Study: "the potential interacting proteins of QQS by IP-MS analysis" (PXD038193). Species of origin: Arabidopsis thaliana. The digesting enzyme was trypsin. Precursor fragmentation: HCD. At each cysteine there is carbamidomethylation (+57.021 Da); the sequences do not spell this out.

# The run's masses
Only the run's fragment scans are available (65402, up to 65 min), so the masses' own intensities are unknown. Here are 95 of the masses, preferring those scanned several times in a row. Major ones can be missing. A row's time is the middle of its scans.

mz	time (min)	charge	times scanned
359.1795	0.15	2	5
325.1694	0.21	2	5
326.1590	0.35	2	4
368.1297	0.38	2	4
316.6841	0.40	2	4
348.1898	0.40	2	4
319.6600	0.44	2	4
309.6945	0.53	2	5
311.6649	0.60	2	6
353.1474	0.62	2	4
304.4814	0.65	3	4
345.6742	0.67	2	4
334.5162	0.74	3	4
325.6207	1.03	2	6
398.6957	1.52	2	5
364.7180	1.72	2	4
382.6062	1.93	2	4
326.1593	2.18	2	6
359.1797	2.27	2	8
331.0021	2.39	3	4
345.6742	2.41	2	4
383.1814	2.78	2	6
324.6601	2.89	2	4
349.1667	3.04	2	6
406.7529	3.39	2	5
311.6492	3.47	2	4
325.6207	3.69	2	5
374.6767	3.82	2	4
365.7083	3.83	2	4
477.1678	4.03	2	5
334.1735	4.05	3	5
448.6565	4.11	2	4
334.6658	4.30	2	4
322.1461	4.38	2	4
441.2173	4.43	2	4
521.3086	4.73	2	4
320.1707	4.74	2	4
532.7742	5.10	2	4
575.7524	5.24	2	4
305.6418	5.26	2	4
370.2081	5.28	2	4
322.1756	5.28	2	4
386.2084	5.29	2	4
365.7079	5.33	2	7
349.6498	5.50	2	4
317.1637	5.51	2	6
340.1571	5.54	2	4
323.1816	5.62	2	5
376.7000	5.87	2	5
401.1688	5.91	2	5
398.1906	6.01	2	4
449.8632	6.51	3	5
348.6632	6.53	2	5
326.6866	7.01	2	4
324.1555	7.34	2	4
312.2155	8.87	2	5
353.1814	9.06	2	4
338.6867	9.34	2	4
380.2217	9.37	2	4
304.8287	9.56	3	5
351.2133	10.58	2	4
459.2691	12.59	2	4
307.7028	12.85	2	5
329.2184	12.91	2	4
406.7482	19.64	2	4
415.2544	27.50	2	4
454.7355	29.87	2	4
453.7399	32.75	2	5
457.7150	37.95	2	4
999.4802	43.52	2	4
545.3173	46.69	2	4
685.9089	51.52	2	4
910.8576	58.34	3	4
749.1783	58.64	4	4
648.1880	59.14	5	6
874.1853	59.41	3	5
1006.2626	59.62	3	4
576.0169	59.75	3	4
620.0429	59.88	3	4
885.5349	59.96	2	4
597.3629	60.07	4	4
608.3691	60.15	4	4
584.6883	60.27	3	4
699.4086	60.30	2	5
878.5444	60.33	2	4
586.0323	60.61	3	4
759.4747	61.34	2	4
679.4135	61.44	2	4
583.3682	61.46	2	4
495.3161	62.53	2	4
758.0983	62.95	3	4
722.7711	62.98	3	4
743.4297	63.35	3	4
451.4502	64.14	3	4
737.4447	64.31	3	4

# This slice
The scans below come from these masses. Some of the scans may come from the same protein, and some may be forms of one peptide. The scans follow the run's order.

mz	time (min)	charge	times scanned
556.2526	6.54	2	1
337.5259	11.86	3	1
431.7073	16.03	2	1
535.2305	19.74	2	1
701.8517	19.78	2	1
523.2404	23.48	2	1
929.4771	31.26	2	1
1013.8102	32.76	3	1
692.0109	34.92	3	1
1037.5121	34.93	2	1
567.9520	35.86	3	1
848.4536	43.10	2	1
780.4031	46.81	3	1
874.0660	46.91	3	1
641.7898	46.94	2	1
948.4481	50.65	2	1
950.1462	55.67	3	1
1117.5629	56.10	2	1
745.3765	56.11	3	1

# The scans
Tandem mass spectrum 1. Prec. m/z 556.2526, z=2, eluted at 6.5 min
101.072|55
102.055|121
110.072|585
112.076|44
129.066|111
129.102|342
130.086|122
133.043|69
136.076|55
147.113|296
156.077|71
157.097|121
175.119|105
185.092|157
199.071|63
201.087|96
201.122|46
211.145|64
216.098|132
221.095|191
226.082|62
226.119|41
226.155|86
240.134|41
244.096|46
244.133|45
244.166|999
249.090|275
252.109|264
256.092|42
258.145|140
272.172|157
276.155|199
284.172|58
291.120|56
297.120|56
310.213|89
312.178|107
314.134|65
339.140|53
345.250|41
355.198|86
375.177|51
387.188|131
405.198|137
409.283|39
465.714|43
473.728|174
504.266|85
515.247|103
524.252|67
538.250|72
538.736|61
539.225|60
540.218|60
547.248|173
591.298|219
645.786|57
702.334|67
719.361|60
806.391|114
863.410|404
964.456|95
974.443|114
Proposed peptides:
1. M(ox)TGSQSVEEK | 0.99
From: Protein RETICULATA-RELATED 3, chloroplastic (RER3, Q9C9Z2)
Assigned peaks: 101.072 [Q immonium] | 102.055 [E immonium] | 129.102 [y1-H2O] | 130.086 [y1-NH3] | 147.113 [y1] | 185.092 [b2-CH4SO] | 221.095 [a2] | 249.090 [b2] | 258.145 [y2-H2O] | 276.155 [y2] | 387.188 [y3-H2O] | 405.198 [y3] | 473.728 [y9-H2O(2+)] | 504.266 [y4] | 524.252 [precursor-CH4SO(2+)] | 547.248 [precursor-H2O(2+)] | 591.298 [y5] | 702.334 [y6-NH3] | 719.361 [y6] | 806.391 [y7] | 863.410 [y8] | 964.456 [y9]

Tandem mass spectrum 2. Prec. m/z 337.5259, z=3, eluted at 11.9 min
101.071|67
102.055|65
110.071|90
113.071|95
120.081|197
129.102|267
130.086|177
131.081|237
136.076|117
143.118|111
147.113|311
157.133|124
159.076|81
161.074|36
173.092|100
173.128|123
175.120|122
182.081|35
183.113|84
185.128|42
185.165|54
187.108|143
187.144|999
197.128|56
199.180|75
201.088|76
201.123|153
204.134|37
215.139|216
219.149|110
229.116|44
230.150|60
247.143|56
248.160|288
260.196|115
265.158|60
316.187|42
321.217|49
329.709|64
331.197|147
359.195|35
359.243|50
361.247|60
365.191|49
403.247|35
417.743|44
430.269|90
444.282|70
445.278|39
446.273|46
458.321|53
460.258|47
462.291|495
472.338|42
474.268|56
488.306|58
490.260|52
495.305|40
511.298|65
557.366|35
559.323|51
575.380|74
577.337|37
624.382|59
Proposed peptides:
1. SAEVINHLK | 0.99
From: Plastidial pyruvate kinase 1, chloroplastic (PKP1, Q9LIK0)
Assigned peaks: 102.055 [E immonium] | 110.071 [H immonium] | 129.102 [y1-H2O] | 130.086 [y1-NH3] | 131.081 [a2] | 147.113 [y1] | 159.076 [b2] | 260.196 [y2] | 417.743 [y7-H2O(2+)] | 511.298 [y4] | 624.382 [y5]

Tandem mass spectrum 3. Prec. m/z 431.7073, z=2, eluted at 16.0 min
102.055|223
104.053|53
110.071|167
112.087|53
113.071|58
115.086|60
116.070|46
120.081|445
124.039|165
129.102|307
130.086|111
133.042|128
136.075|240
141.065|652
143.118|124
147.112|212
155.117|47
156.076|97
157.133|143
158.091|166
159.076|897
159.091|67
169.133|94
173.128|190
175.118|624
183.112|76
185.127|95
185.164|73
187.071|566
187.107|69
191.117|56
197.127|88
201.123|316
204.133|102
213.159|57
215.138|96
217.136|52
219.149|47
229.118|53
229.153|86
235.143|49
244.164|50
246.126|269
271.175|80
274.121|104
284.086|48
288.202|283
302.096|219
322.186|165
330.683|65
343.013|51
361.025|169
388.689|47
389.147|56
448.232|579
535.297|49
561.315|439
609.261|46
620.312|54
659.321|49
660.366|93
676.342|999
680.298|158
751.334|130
Proposed peptides:
1. GEDLCLR | 0.95
From: Iron-sulfur assembly protein IscA, chloroplastic (ISCA, Q9XIK3)
Assigned peaks: 102.055 [E immonium] | 112.087 [R-NH3 immonium] | 133.042 [C(cam) immonium] | 158.091 [y1-NH3] | 159.076 [a2] | 175.118 [y1] | 187.071 [b2] | 201.123 [DL-CO internal] | 229.118 [DL internal] | 246.126 [LC-CO internal] | 271.175 [y2-NH3] | 274.121 [LC internal] | 284.086 [b3-H2O] | 288.202 [y2] | 302.096 [b3] | 389.147 [DLC internal] | 448.232 [y3] | 561.315 [y4] | 659.321 [y5-NH3] | 676.342 [y5]

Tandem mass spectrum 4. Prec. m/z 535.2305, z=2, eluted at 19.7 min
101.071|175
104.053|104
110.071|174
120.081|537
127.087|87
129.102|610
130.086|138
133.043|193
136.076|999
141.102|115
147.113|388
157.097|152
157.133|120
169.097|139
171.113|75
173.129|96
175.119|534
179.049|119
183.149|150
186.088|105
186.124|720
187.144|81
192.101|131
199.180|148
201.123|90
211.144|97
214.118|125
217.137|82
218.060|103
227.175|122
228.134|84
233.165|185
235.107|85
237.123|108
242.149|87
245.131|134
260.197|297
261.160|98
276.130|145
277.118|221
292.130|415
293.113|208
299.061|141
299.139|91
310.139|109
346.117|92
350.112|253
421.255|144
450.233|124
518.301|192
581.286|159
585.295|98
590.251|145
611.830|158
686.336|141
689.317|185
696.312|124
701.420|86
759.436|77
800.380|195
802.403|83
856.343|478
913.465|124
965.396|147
Proposed peptides:
1. NVCDCFVR | 0.99
From: Eukaryotic translation initiation factor 3 subunit F (TIF3F1, O04202)
Assigned peaks: 120.081 [F immonium] | 133.043 [C(cam) immonium] | 175.119 [y1] | 186.124 [a2] | 214.118 [b2] | 421.255 [y3] | 581.286 [y4] | 696.312 [y5] | 856.343 [y6]

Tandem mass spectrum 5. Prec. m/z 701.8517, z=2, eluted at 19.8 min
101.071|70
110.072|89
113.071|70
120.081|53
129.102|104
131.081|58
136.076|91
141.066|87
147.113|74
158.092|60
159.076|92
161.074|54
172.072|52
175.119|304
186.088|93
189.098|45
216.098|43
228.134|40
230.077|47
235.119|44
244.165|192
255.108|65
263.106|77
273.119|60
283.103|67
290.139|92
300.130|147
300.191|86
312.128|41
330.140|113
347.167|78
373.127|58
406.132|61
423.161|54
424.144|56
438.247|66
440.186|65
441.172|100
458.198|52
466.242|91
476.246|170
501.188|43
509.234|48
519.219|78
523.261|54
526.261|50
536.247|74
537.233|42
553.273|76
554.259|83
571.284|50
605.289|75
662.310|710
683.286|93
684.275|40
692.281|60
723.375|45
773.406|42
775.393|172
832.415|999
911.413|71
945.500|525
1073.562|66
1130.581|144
Proposed peptides:
1. GTNGQLGIGESVDR | 0.99
From: Ultraviolet-B receptor UVR8 (UVR8, Q9FN03)
Assigned peaks: 101.071 [Q immonium] | 131.081 [a2] | 141.066 [b2-H2O] | 158.092 [y1-NH3] | 159.076 [b2] | 172.072 [NG internal] | 175.119 [y1] | 186.088 [GQ internal] | 216.098 [TN internal] | 228.134 [GIG internal] | 255.108 [b3-H2O] | 273.119 [b3] | 300.130 [NGQ internal] | 312.128 [b4-H2O] | 330.140 [b4] | 440.186 [b5-H2O] | 441.172 [b5-NH3] | 458.198 [b5] | 476.246 [y4] | 553.273 [b6-H2O] | 554.259 [b6-NH3] | 571.284 [b6] | 605.289 [y5] | 662.310 [y6] | 723.375 [b8-H2O] | 775.393 [y7] | 832.415 [y8] | 945.500 [y9] | 1073.562 [y10] | 1130.581 [y11]

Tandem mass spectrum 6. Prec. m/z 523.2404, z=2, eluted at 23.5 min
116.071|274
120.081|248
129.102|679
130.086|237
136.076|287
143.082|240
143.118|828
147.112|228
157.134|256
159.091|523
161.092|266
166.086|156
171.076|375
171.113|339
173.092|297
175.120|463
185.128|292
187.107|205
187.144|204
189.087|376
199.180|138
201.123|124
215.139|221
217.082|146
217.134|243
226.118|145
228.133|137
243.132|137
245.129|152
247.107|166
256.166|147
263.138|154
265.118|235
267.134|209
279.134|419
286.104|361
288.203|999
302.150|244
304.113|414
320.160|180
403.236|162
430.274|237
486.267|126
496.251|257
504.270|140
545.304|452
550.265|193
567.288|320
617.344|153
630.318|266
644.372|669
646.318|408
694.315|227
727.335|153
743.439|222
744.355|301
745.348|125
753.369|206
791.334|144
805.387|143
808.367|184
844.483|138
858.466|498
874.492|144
Proposed peptides:
1. EYWATYGR | 0.90
From: Phosphoglucomutase, chloroplastic (PGMP, Q9SCY0)
Assigned peaks: 136.076 [Y immonium] | 159.091 [W immonium] | 175.120 [y1] | 265.118 [a2] | 496.251 [y4] | 550.265 [y5-NH3] | 567.288 [y5] | 753.369 [y6]
Looks chimeric with: STDVVDAIAR/2 at m/z 523.78, with 189.087 [b2] | 304.113 [b3] | 430.274 [y4] | 545.304 [y5] | 644.372 [y6] | 743.439 [y7] | 858.466 [y8]

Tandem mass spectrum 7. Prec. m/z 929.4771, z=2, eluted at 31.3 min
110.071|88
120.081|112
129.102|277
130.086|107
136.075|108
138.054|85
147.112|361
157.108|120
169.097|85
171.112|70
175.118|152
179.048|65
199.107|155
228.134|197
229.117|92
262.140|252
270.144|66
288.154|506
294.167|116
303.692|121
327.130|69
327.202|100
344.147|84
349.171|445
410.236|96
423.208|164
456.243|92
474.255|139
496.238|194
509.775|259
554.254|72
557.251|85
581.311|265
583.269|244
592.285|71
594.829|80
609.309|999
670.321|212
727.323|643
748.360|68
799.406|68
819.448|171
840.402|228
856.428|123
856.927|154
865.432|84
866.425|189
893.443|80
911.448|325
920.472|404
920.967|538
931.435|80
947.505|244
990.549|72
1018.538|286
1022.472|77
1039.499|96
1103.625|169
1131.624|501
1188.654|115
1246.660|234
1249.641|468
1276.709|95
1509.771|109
Proposed peptides:
1. RHESVPLQAIGSSFSDK | 0.99
From: Plastidial pyruvate kinase 1, chloroplastic (PKP1, Q9LIK0)
Assigned peaks: 110.071 [H immonium] | 120.081 [F immonium] | 129.102 [y1-H2O] | 130.086 [y1-NH3] | 147.112 [y1] | 171.112 [IG internal] | 262.140 [y2] | 294.167 [b2] | 349.171 [y3] | 410.236 [PLQA internal] | 423.208 [b3] | 474.255 [b8(2+)] | 496.238 [y4] | 509.775 [b9(2+)] | 581.311 [a5] | 583.269 [y5] | 592.285 [b5-NH3] | 594.829 [b11(2+)] | 609.309 [b5] | 727.323 [y7] | 819.448 [b7] | 840.402 [y8] | 856.428 [b16(2+)] | 856.927 [b16(2+)+i] | 893.443 [y9-H2O] | 911.448 [y9] | 920.472 [precursor-H2O(2+)] | 920.967 [precursor-NH3(2+)] | 947.505 [b8] | 990.549 [a9] | 1018.538 [b9] | 1022.472 [y10-NH3] | 1039.499 [y10] | 1103.625 [a10] | 1131.624 [b10] | 1188.654 [b11] | 1249.641 [y12] | 1509.771 [b14]

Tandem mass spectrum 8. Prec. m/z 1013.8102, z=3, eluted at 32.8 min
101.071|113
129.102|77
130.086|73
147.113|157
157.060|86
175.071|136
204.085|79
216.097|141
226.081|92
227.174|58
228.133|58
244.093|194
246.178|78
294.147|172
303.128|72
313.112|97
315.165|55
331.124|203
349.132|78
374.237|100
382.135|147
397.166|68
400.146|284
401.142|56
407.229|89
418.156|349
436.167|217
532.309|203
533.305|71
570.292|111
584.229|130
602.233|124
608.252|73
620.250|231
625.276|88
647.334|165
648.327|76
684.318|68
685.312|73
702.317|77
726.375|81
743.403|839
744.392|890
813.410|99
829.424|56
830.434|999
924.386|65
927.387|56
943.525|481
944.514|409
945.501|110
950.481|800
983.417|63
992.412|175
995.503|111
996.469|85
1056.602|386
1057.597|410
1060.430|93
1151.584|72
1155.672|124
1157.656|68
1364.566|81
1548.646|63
Proposed peptides:
1. SSSSSPSPDLDSSSSSSSSQVLLSPNGTGAVK | 0.90
From: Plastidial pyruvate kinase 1, chloroplastic (PKP1, Q9LIK0)
Assigned peaks: 101.071 [Q immonium] | 129.102 [y1-H2O] | 130.086 [y1-NH3] | 147.113 [y1] | 157.060 [b2-H2O] | 175.071 [b2] | 216.097 [SQ internal] | 227.174 [LL internal] | 228.133 [QV internal] | 244.093 [b3-H2O] | 246.178 [y2] | 303.128 [SSQ internal] | 315.165 [y7-NH3(2+)] | 331.124 [b4-H2O] | 349.132 [b4] | 374.237 [y4] | 418.156 [b5-H2O] | 436.167 [b5] | 532.309 [y6] | 602.233 [b7-H2O] | 620.250 [b7] | 726.375 [y8-NH3] | 743.403 [y8] | 813.410 [y9-NH3] | 830.434 [y9] | 943.525 [y10] | 1056.602 [y11] | 1057.597 [y11+i] | 1060.430 [b11] | 1155.672 [y12]

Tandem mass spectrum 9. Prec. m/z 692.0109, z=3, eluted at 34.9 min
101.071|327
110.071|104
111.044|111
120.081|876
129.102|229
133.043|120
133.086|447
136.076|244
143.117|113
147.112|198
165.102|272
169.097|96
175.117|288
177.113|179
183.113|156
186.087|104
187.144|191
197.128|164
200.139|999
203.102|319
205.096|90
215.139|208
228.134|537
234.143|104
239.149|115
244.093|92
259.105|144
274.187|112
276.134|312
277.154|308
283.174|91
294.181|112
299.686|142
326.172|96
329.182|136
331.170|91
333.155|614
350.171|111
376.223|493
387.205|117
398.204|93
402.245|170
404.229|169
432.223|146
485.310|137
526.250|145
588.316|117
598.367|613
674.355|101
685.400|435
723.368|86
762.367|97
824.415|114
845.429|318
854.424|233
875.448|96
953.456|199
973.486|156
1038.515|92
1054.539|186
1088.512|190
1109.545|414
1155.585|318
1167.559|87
Proposed peptides:
1. FGQVGVGNNLDQCSPVQVR | 0.99
From: Ultraviolet-B receptor UVR8 (UVR8, Q9FN03)
Assigned peaks: 101.071 [Q immonium] | 120.081 [F immonium] | 133.043 [C(cam) immonium] | 175.117 [y1] | 205.096 [b2] | 274.187 [y2] | 299.686 [y5(2+)] | 333.155 [b3] | 402.245 [y3] | 404.229 [a4] | 432.223 [b4] | 588.316 [b6] | 598.367 [y5] | 685.400 [y6] | 845.429 [y7] | 973.486 [y8] | 1088.512 [y9]
Looks chimeric with: FQGVETGSLGDFK/2 at m/z 692.84, with 147.112 [y1] | 276.134 [b2] | 294.181 [y2] | 723.368 [y7] | 824.415 [y8] | 953.456 [y9] | 1109.545 [y11]

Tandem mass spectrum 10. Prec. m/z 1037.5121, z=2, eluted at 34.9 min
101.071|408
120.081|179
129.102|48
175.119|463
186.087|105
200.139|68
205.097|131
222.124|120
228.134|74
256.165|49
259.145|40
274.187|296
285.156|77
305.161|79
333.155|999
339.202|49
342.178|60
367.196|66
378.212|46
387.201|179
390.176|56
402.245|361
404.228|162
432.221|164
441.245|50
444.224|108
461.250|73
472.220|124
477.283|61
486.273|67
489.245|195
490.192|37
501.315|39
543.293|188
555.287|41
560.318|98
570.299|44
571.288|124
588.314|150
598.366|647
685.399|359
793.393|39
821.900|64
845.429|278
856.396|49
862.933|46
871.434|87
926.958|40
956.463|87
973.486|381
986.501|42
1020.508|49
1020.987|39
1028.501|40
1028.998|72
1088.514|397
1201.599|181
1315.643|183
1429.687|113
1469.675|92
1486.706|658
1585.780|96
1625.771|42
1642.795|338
Same neutral mass as scan 9, in a different charge state and at about the same time. Recurring here: scan 9's y1, y2, y3, y5, y6, y7, y8 and y9.
Proposed peptides:
1. FGQVGVGNNLDQCSPVQVR | 0.99
From: Ultraviolet-B receptor UVR8 (UVR8, Q9FN03)
Assigned peaks: 101.071 [Q immonium] | 120.081 [F immonium] | 175.119 [y1] | 186.087 [GQ internal] | 200.139 [QV-CO internal] | 205.097 [b2] | 228.134 [QV internal] | 256.165 [VGV internal] | 274.187 [y2] | 285.156 [GQV internal] | 305.161 [a3] | 333.155 [b3] | 342.178 [NNL internal] | 402.245 [y3] | 404.228 [a4] | 432.221 [b4] | 461.250 [a5] | 472.220 [b5-NH3] | 489.245 [b5] | 501.315 [y4] | 560.318 [a6] | 570.299 [b6-H2O] | 571.288 [b6-NH3] | 588.314 [b6] | 598.366 [y5] | 685.399 [y6] | 793.393 [y14(2+)] | 821.900 [y15(2+)] | 845.429 [y7] | 856.396 [b9-NH3] | 871.434 [y16(2+)] | 926.958 [y17-NH3(2+)] | 956.463 [y8-NH3] | 973.486 [y8] | 986.501 [b10] | 1028.501 [precursor-H2O(2+)] | 1028.998 [precursor-NH3(2+)] | 1088.514 [y9] | 1201.599 [y10] | 1315.643 [y11] | 1429.687 [y12] | 1469.675 [y13-NH3] | 1486.706 [y13] | 1585.780 [y14] | 1625.771 [y15-NH3] | 1642.795 [y15]

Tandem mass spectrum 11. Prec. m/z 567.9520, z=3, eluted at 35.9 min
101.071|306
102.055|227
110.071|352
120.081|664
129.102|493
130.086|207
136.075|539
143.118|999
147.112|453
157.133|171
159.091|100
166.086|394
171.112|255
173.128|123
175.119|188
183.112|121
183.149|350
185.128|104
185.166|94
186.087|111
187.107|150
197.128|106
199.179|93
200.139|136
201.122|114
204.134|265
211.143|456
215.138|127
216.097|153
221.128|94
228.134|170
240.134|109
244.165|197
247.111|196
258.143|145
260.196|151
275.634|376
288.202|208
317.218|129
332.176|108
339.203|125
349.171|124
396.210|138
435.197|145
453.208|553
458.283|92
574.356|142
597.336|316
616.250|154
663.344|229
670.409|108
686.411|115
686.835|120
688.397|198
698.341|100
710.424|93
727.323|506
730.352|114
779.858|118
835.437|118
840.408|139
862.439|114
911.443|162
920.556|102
Compared with scan 7, this peptide measures about 156.11 Da lighter. Recurring here: scan 7's y1, y3, y7, y8 and y9. Shifted by that mass: scan 7's b5 to 453.208 (b4 here), b7 to 663.344 (b6 here), b9 to 862.439 (b8 here).
Proposed peptides:
1. HESVPLQAIGSSFSDK | 0.99
From: Plastidial pyruvate kinase 1, chloroplastic (PKP1, Q9LIK0)
Assigned peaks: 101.071 [Q immonium] | 102.055 [E immonium] | 110.071 [H immonium] | 120.081 [F immonium] | 129.102 [y1-H2O] | 130.086 [y1-NH3] | 147.112 [y1] | 166.086 [y3-H2O(2+)] | 240.134 [IGS-H2O internal] | 258.143 [IGS internal] | 275.634 [b5(2+)] | 332.176 [b6(2+)] | 339.203 [PLQ internal] | 349.171 [y3] | 435.197 [b4-H2O] | 453.208 [b4] | 663.344 [b6] | 727.323 [y7] | 840.408 [y8] | 862.439 [b8] | 911.443 [y9]

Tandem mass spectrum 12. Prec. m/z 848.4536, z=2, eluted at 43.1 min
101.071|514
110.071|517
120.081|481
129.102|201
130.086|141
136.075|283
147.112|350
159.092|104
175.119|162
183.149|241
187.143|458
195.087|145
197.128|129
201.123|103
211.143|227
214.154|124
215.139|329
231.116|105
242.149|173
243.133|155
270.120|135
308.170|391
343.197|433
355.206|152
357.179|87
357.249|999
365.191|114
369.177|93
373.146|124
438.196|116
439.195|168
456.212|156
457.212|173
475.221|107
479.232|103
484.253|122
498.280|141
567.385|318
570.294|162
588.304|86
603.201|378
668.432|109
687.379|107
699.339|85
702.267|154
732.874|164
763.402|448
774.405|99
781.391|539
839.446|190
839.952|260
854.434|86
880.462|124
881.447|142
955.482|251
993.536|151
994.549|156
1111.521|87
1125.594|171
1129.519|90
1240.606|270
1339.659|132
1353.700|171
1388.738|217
Proposed peptides:
1. LGHGNSSDLFTPLPIK | 0.99
From: Ultraviolet-B receptor UVR8 (UVR8, Q9FN03)
Assigned peaks: 110.071 [H immonium] | 120.081 [F immonium] | 129.102 [y1-H2O] | 130.086 [y1-NH3] | 147.112 [y1] | 308.170 [b3] | 357.249 [y3] | 365.191 [b4] | 479.232 [b5] | 567.385 [y5] | 668.432 [y6] | 763.402 [y14(2+)] | 839.446 [precursor-H2O(2+)] | 839.952 [precursor-H2O(2+)+i] | 1111.521 [b11-H2O] | 1129.519 [b11] | 1339.659 [b13] | 1388.738 [y13]

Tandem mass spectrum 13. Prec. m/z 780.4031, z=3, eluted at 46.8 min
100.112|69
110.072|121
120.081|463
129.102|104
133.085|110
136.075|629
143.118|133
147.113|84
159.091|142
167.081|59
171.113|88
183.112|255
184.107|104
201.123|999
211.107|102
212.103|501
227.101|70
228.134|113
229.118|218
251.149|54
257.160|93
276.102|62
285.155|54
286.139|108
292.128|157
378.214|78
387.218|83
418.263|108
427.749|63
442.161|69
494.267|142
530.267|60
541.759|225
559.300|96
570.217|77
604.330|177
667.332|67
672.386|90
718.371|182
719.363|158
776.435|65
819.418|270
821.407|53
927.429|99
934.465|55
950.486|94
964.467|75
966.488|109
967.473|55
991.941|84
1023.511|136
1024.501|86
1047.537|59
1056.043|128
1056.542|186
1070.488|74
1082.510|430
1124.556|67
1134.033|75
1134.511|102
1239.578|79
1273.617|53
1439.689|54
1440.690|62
Proposed peptides:
1. EVPNPIHLTVDTGFTNGEGTIK | 0.99
From: Eukaryotic translation initiation factor 3 subunit F (TIF3F1, O04202)
Assigned peaks: 110.072 [H immonium] | 120.081 [F immonium] | 129.102 [y1-H2O] | 147.113 [y1] | 201.123 [a2] | 211.107 [b2-H2O] | 229.118 [b2] | 418.263 [y4] | 559.300 [PNPIH internal] | 604.330 [y6] | 672.386 [PNPIHL internal] | 718.371 [y7] | 819.418 [y8] | 950.486 [y18(2+)] | 966.488 [y9] | 1023.511 [y10] | 1047.537 [y20-NH3(2+)] | 1056.043 [y20(2+)] | 1056.542 [y20(2+)+i] | 1124.556 [y11] | 1239.578 [y12] | 1439.689 [y14] | 1440.690 [y14+i]
Looks chimeric with: AGYYDIGIGAGVESMSTDHIPGGGFHGSNPR/4 at m/z 780.61, with 292.128 [b3] | 530.267 [y5] | 570.217 [b5] | 1082.510 [y11]

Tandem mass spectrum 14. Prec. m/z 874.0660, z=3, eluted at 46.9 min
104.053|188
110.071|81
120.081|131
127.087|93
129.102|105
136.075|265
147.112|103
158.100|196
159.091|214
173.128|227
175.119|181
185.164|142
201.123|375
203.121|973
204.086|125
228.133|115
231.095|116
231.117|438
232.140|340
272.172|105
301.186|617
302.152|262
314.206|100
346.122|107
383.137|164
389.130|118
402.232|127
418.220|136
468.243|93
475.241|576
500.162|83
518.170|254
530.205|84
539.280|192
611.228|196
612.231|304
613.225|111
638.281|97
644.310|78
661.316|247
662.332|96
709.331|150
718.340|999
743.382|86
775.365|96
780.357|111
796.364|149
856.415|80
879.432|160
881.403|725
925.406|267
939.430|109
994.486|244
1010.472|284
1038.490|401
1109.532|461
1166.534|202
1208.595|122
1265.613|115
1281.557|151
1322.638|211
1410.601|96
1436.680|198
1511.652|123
Proposed peptides:
1. MVAAGAEHTAAVTEDGDLYGWGWGR | 0.99
From: Ultraviolet-B receptor UVR8 (UVR8, Q9FN03)
Assigned peaks: 104.053 [M immonium] | 110.071 [H immonium] | 136.075 [Y immonium] | 159.091 [W immonium] | 173.128 [VT-CO internal] | 175.119 [y1] | 201.123 [VT internal] | 203.121 [a2] | 231.095 [TE internal] | 231.117 [b2] | 232.140 [y2] | 302.152 [b3] | 346.122 [TED internal] | 418.220 [y3] | 475.241 [y4] | 661.316 [y5] | 718.340 [y6] | 881.403 [y7] | 939.430 [b10] | 994.486 [y8] | 1010.472 [b11] | 1109.532 [b12] | 1166.534 [y10] | 1281.557 [y11] | 1410.601 [y12]

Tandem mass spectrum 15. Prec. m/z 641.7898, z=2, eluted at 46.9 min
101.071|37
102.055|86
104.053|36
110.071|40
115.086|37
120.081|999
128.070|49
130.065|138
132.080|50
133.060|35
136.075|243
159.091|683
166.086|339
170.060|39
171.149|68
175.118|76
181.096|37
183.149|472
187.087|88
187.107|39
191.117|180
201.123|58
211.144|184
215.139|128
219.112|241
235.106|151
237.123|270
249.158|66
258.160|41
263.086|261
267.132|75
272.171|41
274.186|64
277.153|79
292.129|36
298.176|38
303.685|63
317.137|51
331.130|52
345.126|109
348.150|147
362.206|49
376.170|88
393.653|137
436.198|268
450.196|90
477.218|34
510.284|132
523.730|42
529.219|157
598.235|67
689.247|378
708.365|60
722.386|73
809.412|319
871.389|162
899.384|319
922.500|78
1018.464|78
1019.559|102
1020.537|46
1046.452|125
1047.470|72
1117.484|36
Proposed peptides:
1. CRPDCPIFAF | 0.99
From: Plastidial pyruvate kinase 1, chloroplastic (PKP1, Q9LIK0)
Assigned peaks: 120.081 [F immonium] | 166.086 [y1] | 219.112 [y2-H2O] | 237.123 [y2] | 317.137 [b2] | 345.126 [b5(2+)] | 393.653 [b6(2+)] | 450.196 [b7(2+)] | 523.730 [b8(2+)] | 529.219 [b4] | 689.247 [b5] | 871.389 [a7] | 899.384 [b7] | 1018.464 [a8] | 1046.452 [b8] | 1117.484 [b9]

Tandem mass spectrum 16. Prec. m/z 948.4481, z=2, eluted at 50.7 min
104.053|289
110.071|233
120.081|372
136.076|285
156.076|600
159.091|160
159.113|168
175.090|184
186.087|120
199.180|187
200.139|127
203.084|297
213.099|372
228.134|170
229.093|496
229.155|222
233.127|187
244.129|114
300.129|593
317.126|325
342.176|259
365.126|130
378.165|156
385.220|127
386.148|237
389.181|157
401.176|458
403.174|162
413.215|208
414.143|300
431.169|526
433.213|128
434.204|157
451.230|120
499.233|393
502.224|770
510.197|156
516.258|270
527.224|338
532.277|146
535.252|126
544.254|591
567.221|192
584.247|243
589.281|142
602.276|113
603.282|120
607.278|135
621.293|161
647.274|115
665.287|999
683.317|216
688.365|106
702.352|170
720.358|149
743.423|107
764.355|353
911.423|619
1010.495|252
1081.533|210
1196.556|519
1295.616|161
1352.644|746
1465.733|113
Proposed peptides:
1. MANNLGVDAVFVYTTSGH | 0.99
From: Plastidial pyruvate kinase 1, chloroplastic (PKP1, Q9LIK0)
Assigned peaks: 104.053 [M immonium] | 110.071 [H immonium] | 120.081 [F immonium] | 136.076 [Y immonium] | 156.076 [y1] | 175.090 [a2] | 186.087 [AN internal] | 200.139 [NL-CO internal] | 203.084 [b2] | 213.099 [y2] | 228.134 [NL internal] | 229.093 [NN internal] | 300.129 [y3] | 317.126 [b3] | 342.176 [NNL internal] | 401.176 [y4] | 403.174 [a4] | 413.215 [ANNL internal] | 414.143 [b4-NH3] | 431.169 [b4] | 502.224 [y5] | 516.258 [a5] | 527.224 [b5-NH3] | 544.254 [b5] | 584.247 [b6-NH3] | 647.274 [y6-H2O] | 665.287 [y6] | 683.317 [b7-NH3] | 764.355 [y7] | 911.423 [y8] | 1010.495 [y9] | 1081.533 [y10] | 1196.556 [y11] | 1295.616 [y12] | 1352.644 [y13] | 1465.733 [y14]

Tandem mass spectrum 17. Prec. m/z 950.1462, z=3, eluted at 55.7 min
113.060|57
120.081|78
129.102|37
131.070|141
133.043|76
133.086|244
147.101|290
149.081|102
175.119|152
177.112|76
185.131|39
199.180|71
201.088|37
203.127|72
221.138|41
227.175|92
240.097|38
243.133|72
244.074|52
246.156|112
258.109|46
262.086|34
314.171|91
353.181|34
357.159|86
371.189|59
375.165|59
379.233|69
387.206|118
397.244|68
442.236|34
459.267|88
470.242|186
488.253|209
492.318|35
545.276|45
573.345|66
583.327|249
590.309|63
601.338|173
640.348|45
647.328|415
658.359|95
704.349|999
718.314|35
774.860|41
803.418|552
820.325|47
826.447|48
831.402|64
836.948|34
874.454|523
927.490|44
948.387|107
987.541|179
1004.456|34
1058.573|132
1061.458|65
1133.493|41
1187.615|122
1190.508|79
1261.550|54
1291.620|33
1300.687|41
Proposed peptides:
1. LICTIGPATCGFEQLEALAVGGMNVAR | 0.99
From: Plastidial pyruvate kinase 1, chloroplastic (PKP1, Q9LIK0)
Assigned peaks: 120.081 [F immonium] | 133.043 [C(cam) immonium] | 175.119 [y1] | 199.180 [a2] | 201.088 [EA internal] | 227.175 [b2] | 240.097 [EQ-H2O internal] | 243.133 [LE internal] | 244.074 [CT-H2O internal] | 246.156 [y2] | 258.109 [EQ internal] | 262.086 [CT internal] | 314.171 [LEA internal] | 353.181 [EQL-H2O internal] | 371.189 [EQL internal] | 387.206 [b3] | 442.236 [y4-NH3] | 459.267 [y4] | 470.242 [b4-H2O] | 488.253 [b4] | 573.345 [a5] | 583.327 [b5-H2O] | 590.309 [y5] | 601.338 [b5] | 640.348 [b6-H2O] | 647.328 [y6] | 658.359 [b6] | 704.349 [y7] | 803.418 [y8] | 826.447 [b8] | 874.454 [y9] | 927.490 [b9] | 987.541 [y10] | 1058.573 [y11] | 1187.615 [y12] | 1291.620 [b12]

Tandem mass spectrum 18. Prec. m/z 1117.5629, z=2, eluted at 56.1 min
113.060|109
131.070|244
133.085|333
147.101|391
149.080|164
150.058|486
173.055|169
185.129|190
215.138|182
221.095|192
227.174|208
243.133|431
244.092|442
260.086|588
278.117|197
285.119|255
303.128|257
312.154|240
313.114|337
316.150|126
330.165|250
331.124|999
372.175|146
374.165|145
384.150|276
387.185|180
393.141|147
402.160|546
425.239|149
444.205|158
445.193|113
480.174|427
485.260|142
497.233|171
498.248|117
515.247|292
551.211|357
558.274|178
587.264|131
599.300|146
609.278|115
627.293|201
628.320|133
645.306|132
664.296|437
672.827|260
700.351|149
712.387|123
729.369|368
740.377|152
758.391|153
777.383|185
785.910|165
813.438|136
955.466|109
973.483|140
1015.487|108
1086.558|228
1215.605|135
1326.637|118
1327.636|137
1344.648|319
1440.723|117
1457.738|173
Proposed peptides:
1. IESIDSLTNLEEIILASDGAM | 0.99
From: Plastidial pyruvate kinase 1, chloroplastic (PKP1, Q9LIK0)
Assigned peaks: 150.058 [y1] | 173.055 [DG internal] | 185.129 [LA internal] | 215.138 [a2] | 221.095 [y2] | 227.174 [II internal] | 243.133 [b2] | 244.092 [DGA internal] | 260.086 [SDG internal] | 278.117 [y3] | 312.154 [b3-H2O] | 316.150 [SID internal] | 330.165 [b3] | 331.124 [ASDG internal] | 372.175 [LEE internal] | 387.185 [LASD internal] | 393.141 [y4] | 425.239 [b4-H2O] | 445.193 [ESID internal] | 480.174 [y5] | 485.260 [LEEI internal] | 551.211 [y6] | 558.274 [b5] | 627.293 [b6-H2O] | 645.306 [b6] | 664.296 [y7] | 740.377 [b7-H2O] | 758.391 [b7] | 777.383 [y8] | 955.466 [b9-H2O] | 973.483 [b9] | 1086.558 [b10] | 1215.605 [b11] | 1326.637 [b12-H2O] | 1327.636 [b12-NH3] | 1344.648 [b12] | 1457.738 [b13]

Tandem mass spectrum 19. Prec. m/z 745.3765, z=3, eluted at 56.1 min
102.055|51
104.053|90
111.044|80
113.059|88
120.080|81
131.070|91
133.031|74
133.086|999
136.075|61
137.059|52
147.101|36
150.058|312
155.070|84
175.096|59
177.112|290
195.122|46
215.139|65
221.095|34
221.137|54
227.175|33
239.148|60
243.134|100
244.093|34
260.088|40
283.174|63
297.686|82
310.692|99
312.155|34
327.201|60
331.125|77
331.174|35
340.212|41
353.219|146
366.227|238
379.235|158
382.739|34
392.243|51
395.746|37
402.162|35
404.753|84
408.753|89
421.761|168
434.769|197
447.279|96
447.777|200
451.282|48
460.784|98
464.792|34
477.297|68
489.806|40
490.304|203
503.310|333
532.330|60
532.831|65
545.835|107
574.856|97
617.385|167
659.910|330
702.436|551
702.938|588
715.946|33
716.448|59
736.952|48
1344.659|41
The same neutral mass as scan 18, in a different charge state and at about the same time. Shared peaks include scan 18's b2, b12, y1 and y2.
Proposed peptides:
1. IESIDSLTNLEEIILASDGAM | 0.60
From: Plastidial pyruvate kinase 1, chloroplastic (PKP1, Q9LIK0), if the peptide is right
Assigned peaks: 102.055 [E immonium] | 104.053 [M immonium] | 150.058 [y1] | 215.139 [a2] | 221.095 [y2] | 243.134 [b2] | 312.155 [b3-H2O] | 1344.659 [b12]

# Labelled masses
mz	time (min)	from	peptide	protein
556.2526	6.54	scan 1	M(ox)TGSQSVEEK	RER3
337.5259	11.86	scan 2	SAEVINHLK	PKP1
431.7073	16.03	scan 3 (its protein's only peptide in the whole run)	GEDLCLR	ISCA (rests on one peptide)
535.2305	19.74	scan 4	NVCDCFVR	TIF3F1
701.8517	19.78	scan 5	GTNGQLGIGESVDR	UVR8
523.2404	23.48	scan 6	EYWATYGR	PGMP
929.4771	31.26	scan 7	RHESVPLQAIGSSFSDK	PKP1
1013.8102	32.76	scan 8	SSSSSPSPDLDSSSSSSSSQVLLSPNGTGAVK	PKP1
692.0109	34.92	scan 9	FGQVGVGNNLDQCSPVQVR	UVR8
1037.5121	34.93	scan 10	FGQVGVGNNLDQCSPVQVR	UVR8
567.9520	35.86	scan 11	HESVPLQAIGSSFSDK	PKP1
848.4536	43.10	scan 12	LGHGNSSDLFTPLPIK	UVR8
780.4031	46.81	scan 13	EVPNPIHLTVDTGFTNGEGTIK	TIF3F1
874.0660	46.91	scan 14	MVAAGAEHTAAVTEDGDLYGWGWGR	UVR8
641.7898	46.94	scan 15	CRPDCPIFAF	PKP1
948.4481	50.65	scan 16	MANNLGVDAVFVYTTSGH	PKP1
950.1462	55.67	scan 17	LICTIGPATCGFEQLEALAVGGMNVAR	PKP1
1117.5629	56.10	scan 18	IESIDSLTNLEEIILASDGAM	PKP1
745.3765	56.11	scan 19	IESIDSLTNLEEIILASDGAM (uncertain)	PKP1, if the peptide is right

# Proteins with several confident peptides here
- Scans 2, 7, 8, 11, 15, 16, 17 and 18: 8 peptides of Plastidial pyruvate kinase 1, chloroplastic (PKP1, Q9LIK0). These scans cover residues 49-80, 121-147, 319-327, 345-365, 468-484, 496-513 and 521-530 of its 596 residues. Scan 19 may belong here too.
- Scans 4 and 13: 2 peptides of Eukaryotic translation initiation factor 3 subunit F (TIF3F1, O04202). These scans cover residues 37-44 and 130-151 of its 293 residues.
- Scans 5, 9, 10, 12 and 14: 4 peptides of Ultraviolet-B receptor UVR8 (UVR8, Q9FN03). These scans cover residues 100-115, 176-200, 305-323 and 355-368 of its 440 residues.